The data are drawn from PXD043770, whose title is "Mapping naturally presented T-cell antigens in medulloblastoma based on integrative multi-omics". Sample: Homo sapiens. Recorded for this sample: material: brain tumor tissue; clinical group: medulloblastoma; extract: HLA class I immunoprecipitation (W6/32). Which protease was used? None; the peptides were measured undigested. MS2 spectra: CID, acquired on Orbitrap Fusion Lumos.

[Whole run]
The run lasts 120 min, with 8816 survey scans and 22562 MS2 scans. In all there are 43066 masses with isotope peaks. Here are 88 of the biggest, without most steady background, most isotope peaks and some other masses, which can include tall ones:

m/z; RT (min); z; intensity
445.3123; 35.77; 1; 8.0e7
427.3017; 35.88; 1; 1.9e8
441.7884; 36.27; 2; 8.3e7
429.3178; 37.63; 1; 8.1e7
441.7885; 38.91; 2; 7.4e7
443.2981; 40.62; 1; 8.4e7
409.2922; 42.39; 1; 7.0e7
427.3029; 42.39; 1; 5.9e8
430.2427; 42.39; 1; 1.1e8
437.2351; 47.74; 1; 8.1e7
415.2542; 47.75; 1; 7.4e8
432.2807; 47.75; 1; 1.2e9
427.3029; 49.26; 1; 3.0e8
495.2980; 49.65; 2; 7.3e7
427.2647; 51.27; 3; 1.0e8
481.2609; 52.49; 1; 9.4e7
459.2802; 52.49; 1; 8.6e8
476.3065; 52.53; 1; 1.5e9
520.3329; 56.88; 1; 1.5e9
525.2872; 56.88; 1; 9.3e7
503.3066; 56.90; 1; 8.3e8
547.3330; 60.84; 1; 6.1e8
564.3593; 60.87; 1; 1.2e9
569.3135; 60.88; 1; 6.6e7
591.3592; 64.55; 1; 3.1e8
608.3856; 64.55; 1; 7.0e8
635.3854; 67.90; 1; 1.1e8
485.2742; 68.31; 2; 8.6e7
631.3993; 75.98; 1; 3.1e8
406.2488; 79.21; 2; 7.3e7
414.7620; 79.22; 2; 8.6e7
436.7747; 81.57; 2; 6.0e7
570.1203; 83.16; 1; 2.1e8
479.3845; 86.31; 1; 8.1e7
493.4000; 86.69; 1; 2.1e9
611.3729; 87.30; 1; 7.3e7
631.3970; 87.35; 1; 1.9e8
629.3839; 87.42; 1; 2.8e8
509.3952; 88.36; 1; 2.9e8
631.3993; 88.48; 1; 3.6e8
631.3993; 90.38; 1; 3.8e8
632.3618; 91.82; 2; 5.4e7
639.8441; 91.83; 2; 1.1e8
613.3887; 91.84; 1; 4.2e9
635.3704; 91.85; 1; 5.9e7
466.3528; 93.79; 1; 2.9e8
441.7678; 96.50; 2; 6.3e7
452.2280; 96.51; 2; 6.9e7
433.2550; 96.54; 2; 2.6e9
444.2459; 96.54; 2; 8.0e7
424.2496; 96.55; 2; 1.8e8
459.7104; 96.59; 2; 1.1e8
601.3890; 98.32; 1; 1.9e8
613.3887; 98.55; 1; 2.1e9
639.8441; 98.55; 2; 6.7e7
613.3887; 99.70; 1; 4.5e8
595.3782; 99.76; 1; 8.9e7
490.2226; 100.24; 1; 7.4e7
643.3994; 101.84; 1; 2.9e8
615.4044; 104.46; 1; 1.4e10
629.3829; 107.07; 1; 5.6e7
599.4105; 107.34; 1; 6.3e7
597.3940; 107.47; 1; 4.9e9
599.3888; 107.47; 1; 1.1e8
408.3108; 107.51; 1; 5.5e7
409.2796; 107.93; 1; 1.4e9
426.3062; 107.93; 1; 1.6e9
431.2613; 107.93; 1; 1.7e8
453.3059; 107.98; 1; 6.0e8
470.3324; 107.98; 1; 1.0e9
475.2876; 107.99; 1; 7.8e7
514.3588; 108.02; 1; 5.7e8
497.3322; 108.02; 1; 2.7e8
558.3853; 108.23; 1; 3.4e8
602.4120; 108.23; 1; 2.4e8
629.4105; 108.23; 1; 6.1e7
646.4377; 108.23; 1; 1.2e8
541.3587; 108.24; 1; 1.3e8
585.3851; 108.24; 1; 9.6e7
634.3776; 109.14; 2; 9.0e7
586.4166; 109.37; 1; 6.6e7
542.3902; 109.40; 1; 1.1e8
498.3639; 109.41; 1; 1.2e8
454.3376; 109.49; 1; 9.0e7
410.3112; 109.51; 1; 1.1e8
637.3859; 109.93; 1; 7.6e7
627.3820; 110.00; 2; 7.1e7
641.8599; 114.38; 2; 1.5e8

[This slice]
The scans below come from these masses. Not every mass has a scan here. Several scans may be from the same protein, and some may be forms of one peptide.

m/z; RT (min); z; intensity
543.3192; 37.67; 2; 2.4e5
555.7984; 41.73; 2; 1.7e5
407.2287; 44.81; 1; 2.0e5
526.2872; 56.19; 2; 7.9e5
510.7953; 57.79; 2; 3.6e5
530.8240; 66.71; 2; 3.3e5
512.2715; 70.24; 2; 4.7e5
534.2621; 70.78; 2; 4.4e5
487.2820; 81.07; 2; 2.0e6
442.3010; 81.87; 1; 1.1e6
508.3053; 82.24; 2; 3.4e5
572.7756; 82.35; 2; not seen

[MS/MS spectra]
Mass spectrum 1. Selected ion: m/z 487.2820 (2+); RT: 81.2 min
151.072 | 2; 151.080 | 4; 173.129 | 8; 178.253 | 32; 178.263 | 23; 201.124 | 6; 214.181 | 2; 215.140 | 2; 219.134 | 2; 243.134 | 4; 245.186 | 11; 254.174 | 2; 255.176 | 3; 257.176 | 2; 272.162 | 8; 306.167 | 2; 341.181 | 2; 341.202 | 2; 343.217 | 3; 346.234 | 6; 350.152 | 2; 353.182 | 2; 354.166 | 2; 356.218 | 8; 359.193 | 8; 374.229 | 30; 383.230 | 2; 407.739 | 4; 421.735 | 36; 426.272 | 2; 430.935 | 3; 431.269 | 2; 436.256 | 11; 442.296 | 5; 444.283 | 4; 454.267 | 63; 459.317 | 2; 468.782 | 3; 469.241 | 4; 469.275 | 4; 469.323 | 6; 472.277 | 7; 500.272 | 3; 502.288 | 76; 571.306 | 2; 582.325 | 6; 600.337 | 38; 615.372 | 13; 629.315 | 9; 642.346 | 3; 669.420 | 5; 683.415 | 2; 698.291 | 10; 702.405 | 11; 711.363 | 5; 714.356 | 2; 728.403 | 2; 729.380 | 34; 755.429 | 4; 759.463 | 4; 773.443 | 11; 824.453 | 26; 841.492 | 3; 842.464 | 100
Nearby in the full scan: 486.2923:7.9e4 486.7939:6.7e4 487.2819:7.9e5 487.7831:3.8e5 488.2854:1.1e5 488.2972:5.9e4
Interpretation: SLASIQELL, near certain
Protein: Heat shock factor protein 1 (HSF1, Q00613)
Peaks accounted for:
245.19  y2
374.23  y3
502.29  y4
615.37  y5
702.41  y6
773.44  y7
201.12  b2
272.16  b3
359.19  b4
472.28  b5
600.34  b6
729.38  b7
842.46  b8
356.22  y3-H2O
755.43  y7-H2O
341.18  b4-H2O
454.27  b5-H2O
582.33  b6-H2O
711.36  b7-H2O
824.45  b8-H2O
173.13  a2
444.28  a5
215.14  internal-EL-CO
243.13  internal-EL

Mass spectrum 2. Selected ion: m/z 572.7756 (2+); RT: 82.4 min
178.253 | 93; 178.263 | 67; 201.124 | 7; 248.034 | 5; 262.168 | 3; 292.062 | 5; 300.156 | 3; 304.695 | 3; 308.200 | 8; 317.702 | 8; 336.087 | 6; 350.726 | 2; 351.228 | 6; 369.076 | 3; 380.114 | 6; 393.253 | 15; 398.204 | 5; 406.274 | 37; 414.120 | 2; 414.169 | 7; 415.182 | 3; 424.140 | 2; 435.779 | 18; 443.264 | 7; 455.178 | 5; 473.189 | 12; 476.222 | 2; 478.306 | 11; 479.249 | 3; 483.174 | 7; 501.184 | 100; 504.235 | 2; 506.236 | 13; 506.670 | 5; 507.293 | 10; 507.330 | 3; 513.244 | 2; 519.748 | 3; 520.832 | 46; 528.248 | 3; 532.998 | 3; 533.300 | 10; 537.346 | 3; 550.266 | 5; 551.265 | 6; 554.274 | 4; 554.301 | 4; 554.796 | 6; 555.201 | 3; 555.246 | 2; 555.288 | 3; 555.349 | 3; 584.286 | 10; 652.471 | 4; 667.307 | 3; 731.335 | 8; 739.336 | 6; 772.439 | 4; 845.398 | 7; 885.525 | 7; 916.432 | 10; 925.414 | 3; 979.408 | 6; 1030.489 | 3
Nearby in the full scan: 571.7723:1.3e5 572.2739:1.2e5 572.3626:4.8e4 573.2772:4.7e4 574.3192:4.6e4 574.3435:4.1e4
Interpretation: DLANFWHEL, very likely
Protein: Formin-like protein 3 (FMNL3, Q8IVF7)
Peaks accounted for:
398.20  y3
584.29  y4
845.40  y6
916.43  y7
300.16  b3
201.12  a2

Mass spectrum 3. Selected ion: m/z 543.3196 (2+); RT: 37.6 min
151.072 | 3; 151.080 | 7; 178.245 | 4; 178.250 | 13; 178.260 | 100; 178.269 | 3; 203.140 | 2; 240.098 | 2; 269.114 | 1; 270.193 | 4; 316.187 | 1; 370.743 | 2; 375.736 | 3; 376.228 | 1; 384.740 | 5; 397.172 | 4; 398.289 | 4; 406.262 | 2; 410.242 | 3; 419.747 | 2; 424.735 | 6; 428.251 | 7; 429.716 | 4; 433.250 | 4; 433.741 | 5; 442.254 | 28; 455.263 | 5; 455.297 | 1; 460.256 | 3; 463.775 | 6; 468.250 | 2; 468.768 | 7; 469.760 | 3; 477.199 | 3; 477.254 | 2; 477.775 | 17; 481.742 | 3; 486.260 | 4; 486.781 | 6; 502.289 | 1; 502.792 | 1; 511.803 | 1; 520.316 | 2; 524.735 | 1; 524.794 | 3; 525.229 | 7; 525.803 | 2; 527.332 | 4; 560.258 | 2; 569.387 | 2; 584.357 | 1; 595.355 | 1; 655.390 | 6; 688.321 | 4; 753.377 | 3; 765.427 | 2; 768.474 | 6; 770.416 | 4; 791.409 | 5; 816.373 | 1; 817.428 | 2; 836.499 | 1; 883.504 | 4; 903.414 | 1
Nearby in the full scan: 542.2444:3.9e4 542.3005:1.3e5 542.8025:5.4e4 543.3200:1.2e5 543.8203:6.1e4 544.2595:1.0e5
Interpretation: RLKEQLDAL, near certain
Protein: Intersectin-2 (ITSN2, Q9NZM3)
Peaks accounted for:
203.14  y2
270.19  b2
398.29  b3
527.33  b4
655.39  b5
768.47  b6
384.74  b6^2
883.50  b7
442.25  b7^2
477.78  b8^2
375.74  b6-H2O^2
376.23  b6-NH3^2
433.25  b7-H2O^2
433.74  b7-NH3^2
468.77  b8-H2O^2

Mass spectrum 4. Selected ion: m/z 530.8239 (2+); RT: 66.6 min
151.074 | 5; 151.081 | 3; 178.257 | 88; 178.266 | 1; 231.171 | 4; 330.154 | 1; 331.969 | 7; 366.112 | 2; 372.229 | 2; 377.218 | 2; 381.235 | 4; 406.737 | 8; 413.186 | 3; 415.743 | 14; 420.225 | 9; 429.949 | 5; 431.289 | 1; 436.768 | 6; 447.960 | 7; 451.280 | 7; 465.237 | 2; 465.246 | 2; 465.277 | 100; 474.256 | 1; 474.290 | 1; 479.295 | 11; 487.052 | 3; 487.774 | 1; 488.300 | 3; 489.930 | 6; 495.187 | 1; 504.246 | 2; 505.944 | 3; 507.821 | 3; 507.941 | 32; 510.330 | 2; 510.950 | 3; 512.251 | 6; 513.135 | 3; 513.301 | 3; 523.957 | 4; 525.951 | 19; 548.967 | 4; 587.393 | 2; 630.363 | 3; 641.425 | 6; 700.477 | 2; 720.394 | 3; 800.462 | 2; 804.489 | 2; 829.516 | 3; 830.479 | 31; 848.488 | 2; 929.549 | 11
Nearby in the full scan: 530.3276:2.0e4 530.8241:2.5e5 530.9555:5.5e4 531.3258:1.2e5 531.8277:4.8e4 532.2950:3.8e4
Interpretation: KQYPISLVL, near certain
Protein: ATP-dependent RNA helicase DDX3X (DDX3X, O00571) (or a close relative)
Peaks accounted for:
231.17  y2
431.29  y4
641.43  y6
804.49  y7
420.23  b3
630.36  b5
830.48  b7
415.74  b7^2
929.55  b8
465.28  b8^2
406.74  b7-H2O^2
510.33  internal-PISLV
Probably co-isolated: VLKVFLENV/2 at m/z 530.82, with y4 474.26, b5 587.39, b6 700.48, y6 720.39, b7 829.52, y7 848.49

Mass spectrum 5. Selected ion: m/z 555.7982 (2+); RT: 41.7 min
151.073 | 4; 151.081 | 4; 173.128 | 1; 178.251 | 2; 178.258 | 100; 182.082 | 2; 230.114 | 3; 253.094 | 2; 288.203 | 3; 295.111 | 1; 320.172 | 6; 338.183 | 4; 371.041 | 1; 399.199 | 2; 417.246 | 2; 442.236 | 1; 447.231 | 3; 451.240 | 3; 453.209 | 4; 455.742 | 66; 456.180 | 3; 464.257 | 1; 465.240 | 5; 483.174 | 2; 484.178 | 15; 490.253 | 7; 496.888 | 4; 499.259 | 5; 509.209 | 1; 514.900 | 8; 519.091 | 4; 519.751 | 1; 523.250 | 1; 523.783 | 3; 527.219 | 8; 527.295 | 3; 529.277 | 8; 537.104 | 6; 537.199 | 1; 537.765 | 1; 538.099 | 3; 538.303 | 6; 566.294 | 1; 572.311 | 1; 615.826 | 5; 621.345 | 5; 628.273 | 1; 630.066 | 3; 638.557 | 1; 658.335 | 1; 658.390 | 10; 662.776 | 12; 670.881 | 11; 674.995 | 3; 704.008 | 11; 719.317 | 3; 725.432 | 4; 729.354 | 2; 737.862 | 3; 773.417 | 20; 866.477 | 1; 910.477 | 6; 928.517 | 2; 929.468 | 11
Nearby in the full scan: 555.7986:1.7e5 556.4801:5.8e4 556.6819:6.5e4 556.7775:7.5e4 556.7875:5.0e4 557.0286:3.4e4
Interpretation: SLHDLQERL, very likely
Protein: Stromal interaction molecule 1 (STIM1, Q13586)
Peaks accounted for:
288.20  y2
417.25  y3
658.39  y5
773.42  y6
910.48  y7
455.74  y7^2
338.18  b3
453.21  b4
566.29  b5
490.25  b8^2
527.30  y4-H2O
447.23  y7-NH3^2
320.17  b3-H2O
173.13  a2
538.30  a5

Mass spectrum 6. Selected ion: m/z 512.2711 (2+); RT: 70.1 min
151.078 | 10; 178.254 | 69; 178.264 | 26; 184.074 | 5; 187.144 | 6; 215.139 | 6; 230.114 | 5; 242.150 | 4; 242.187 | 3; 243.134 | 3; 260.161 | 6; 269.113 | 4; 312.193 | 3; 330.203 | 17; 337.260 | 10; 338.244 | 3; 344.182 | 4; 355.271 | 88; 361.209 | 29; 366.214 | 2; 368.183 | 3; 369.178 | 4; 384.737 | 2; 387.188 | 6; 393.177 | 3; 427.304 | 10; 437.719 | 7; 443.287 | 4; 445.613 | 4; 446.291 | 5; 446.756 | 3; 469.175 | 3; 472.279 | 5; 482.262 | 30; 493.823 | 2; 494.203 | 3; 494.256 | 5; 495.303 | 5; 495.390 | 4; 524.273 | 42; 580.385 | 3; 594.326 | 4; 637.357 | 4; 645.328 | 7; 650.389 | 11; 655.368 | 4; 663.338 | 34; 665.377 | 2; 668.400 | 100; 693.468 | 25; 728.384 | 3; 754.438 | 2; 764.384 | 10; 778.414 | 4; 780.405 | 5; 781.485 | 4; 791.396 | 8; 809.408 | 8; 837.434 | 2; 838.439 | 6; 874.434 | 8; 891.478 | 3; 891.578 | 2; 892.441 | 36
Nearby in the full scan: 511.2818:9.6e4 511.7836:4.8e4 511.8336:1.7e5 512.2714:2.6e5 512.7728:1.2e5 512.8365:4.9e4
Interpretation: TLGDIYTQL, near certain
Protein: Putative RNA polymerase II subunit B1 CTD phosphatase RPAP2 (RPAP2, Q8IXW5)
Peaks accounted for:
260.16  y2
361.21  y3
524.27  y4
637.36  y5
809.41  y7
215.14  b2
387.19  b4
663.34  b6
764.38  b7
892.44  b8
242.15  y2-H2O
243.13  y2-NH3
344.18  y3-NH3
791.40  y7-H2O
369.18  b4-H2O
482.26  b5-H2O
645.33  b6-H2O
874.43  b8-H2O
187.14  a2
393.18  internal-YTQ
Probably co-isolated: KLIPQLPTL/2 at m/z 511.83, with b2 242.19, y3 330.20, b3 355.27, y4 443.29, b5 580.39, y6 668.40, b6 693.47, y7 781.49

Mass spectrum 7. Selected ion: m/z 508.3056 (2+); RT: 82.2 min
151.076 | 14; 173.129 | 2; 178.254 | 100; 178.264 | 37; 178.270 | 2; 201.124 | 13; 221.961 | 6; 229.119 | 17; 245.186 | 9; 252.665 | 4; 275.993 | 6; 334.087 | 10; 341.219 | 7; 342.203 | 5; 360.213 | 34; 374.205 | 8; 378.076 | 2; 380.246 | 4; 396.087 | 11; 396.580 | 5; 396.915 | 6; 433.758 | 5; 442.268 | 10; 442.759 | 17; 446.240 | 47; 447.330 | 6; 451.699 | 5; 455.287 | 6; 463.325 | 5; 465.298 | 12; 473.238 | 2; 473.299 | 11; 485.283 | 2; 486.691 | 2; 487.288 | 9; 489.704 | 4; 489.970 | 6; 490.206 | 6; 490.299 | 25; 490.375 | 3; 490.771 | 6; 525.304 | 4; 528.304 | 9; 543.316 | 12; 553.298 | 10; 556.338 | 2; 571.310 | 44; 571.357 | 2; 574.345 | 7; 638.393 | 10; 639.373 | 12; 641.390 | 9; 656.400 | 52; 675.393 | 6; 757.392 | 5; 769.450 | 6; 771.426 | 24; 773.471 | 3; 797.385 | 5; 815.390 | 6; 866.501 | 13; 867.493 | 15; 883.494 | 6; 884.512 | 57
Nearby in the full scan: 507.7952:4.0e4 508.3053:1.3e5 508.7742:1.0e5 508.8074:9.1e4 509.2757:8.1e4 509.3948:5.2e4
Interpretation: ILNTTLDLL, near certain
Protein: Isochorismatase domain-containing protein 2 (ISOC2, Q96AB3)
Peaks accounted for:
245.19  y2
360.21  y3
473.30  y4
574.35  y5
675.39  y6
341.22  b3
442.27  b4
543.32  b5
656.40  b6
771.43  b7
884.51  b8
342.20  y3-H2O
455.29  y4-H2O
556.34  y5-H2O
525.30  b5-H2O
638.39  b6-H2O
639.37  b6-NH3
866.50  b8-H2O
867.49  b8-NH3

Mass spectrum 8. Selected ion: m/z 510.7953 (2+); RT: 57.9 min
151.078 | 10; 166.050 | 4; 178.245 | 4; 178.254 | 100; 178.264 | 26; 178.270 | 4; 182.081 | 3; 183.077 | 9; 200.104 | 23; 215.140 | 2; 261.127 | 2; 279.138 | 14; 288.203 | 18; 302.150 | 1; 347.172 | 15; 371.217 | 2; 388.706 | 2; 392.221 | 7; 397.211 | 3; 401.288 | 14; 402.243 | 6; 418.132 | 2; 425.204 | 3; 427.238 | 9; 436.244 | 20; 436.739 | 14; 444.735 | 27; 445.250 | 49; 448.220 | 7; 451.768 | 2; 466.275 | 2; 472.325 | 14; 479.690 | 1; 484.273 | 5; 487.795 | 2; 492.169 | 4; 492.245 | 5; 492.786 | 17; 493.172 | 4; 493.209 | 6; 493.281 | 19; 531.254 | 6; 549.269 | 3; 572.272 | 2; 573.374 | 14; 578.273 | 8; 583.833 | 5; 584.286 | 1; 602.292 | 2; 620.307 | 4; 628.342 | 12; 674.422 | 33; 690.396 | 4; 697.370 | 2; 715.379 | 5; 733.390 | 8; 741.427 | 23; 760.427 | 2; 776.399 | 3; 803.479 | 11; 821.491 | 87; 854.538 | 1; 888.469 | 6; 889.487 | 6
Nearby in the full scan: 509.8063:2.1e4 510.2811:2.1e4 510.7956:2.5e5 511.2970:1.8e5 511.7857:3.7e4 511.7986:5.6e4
Interpretation: AQFTTALRL, near certain
Protein: MAU2 chromatid cohesion factor homolog (MAU2, Q9Y6X3)
Peaks accounted for:
288.20  y2
401.29  y3
472.33  y4
573.37  y5
674.42  y6
821.49  y7
200.10  b2
347.17  b3
448.22  b4
549.27  b5
620.31  b6
733.39  b7
889.49  b8
445.25  b8^2
803.48  y7-H2O
402.24  y7-H2O^2
466.28  y8-H2O^2
183.08  b2-NH3
531.25  b5-H2O
602.29  b6-H2O
715.38  b7-H2O
436.24  b8-H2O^2
436.74  b8-NH3^2

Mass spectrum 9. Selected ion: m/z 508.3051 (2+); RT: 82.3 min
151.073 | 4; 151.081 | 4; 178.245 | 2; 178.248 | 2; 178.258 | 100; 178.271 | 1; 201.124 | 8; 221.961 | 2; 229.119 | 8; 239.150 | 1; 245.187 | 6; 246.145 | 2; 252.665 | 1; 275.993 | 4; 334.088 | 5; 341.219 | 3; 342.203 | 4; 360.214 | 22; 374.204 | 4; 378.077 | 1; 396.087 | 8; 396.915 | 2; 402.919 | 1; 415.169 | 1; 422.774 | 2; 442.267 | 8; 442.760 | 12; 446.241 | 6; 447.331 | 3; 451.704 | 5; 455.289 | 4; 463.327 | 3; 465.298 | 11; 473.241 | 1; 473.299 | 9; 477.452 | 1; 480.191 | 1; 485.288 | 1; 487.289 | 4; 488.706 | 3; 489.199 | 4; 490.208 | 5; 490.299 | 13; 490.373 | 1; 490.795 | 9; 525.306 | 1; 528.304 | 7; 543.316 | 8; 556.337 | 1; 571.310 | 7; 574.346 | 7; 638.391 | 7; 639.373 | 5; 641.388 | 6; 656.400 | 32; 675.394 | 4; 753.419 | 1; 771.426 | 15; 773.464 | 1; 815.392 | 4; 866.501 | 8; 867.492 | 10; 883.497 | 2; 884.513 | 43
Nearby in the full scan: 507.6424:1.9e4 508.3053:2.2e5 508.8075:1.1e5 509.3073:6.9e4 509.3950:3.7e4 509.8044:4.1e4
The same precursor as scan 7 and at about the same time. Recurring here: scan 7's b6, b7, b8, y2, y3, y4, y5 and y6.
Interpretation: ILNTTLDLL, near certain
Protein: Isochorismatase domain-containing protein 2 (ISOC2, Q96AB3)
Peaks accounted for:
245.19  y2
360.21  y3
473.30  y4
574.35  y5
675.39  y6
341.22  b3
442.27  b4
543.32  b5
656.40  b6
771.43  b7
884.51  b8
342.20  y3-H2O
455.29  y4-H2O
556.34  y5-H2O
525.31  b5-H2O
638.39  b6-H2O
639.37  b6-NH3
753.42  b7-H2O
866.50  b8-H2O
867.49  b8-NH3
201.12  internal-LD-CO
229.12  internal-LD

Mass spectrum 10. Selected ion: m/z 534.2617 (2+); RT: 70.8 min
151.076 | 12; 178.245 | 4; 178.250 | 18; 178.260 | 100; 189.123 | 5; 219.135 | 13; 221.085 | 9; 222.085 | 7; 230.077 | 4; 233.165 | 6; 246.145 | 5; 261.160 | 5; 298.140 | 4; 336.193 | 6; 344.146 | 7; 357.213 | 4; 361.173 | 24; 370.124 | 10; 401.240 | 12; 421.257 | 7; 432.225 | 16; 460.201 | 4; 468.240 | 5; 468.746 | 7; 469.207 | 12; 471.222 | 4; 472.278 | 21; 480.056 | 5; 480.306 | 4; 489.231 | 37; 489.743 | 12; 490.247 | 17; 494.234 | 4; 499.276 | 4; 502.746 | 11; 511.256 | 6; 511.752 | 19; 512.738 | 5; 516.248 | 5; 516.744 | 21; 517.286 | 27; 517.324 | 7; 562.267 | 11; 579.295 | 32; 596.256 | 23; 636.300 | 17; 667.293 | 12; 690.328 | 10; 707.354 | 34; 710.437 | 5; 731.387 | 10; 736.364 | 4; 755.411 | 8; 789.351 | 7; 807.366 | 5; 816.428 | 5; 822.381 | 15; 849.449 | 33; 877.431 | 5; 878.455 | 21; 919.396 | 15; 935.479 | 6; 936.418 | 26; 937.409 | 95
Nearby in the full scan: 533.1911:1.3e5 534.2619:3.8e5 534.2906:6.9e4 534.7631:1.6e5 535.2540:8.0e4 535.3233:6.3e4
Interpretation: FLGNFQDNL, near certain
Protein: Formin-like protein 3 (FMNL3, Q8IVF7)
Peaks accounted for:
246.15  y2
361.17  y3
489.23  y4
636.30  y5
807.37  y7
261.16  b2
432.23  b4
579.30  b5
707.35  b6
822.38  b7
936.42  b8
344.15  y3-NH3
471.22  y4-H2O
789.35  y7-H2O
562.27  b5-NH3
690.33  b6-NH3
919.40  b8-NH3
233.17  a2
Probably co-isolated: RLFDQAFGL/2 at m/z 533.79, with y2 189.12, y3 336.19, b6 731.39, b7 878.46, b8 935.48

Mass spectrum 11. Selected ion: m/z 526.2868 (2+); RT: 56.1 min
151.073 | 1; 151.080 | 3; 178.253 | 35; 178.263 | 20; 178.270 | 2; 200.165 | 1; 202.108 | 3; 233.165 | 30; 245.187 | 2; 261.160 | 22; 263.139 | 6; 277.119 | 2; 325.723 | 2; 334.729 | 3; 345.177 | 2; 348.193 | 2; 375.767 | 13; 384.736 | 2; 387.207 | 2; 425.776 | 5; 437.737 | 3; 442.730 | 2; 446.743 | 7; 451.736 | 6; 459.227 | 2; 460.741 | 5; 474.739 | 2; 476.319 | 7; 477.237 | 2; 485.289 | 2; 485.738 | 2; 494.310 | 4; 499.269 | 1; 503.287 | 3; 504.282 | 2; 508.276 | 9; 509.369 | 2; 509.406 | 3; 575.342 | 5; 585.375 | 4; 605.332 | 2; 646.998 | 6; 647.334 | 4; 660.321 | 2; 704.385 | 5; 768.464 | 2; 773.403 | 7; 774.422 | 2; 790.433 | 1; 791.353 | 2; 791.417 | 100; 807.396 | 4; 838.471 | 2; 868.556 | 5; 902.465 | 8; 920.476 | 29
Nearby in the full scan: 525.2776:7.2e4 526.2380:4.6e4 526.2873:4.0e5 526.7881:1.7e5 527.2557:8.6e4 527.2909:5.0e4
Interpretation: FLSEKDSLL, near certain
Protein: Plectin (PLEC, Q15149)
Peaks accounted for:
245.19  y2
575.34  y5
704.39  y6
791.42  y7
261.16  b2
348.19  b3
477.24  b4
605.33  b5
807.40  b7
920.48  b8
460.74  b8^2
773.40  y7-H2O
387.21  y7-H2O^2
459.23  b4-H2O
902.47  b8-H2O
451.74  b8-H2O^2
233.17  a2
345.18  internal-SEK

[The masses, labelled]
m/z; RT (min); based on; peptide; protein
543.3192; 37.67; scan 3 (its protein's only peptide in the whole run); RLKEQLDAL; ITSN2 (rests on one peptide)
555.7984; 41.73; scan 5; SLHDLQERL; STIM1
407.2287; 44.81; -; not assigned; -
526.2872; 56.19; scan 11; FLSEKDSLL; PLEC
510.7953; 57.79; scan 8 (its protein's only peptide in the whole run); AQFTTALRL; MAU2 (rests on one peptide)
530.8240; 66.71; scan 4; KQYPISLVL; DDX3X (or a close relative)
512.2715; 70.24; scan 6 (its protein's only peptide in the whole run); TLGDIYTQL; RPAP2 (rests on one peptide)
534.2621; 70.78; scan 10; FLGNFQDNL; FMNL3
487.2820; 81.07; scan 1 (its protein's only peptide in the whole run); SLASIQELL; HSF1 (rests on one peptide)
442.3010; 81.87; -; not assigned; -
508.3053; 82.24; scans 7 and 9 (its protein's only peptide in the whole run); ILNTTLDLL; ISOC2 (rests on one peptide)
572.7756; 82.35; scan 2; DLANFWHEL; FMNL3

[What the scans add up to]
- Scans 2 and 10: 2 peptides of Formin-like protein 3 (FMNL3, Q8IVF7). These scans cover residues 732-740 and 822-830 of its 1028 residues.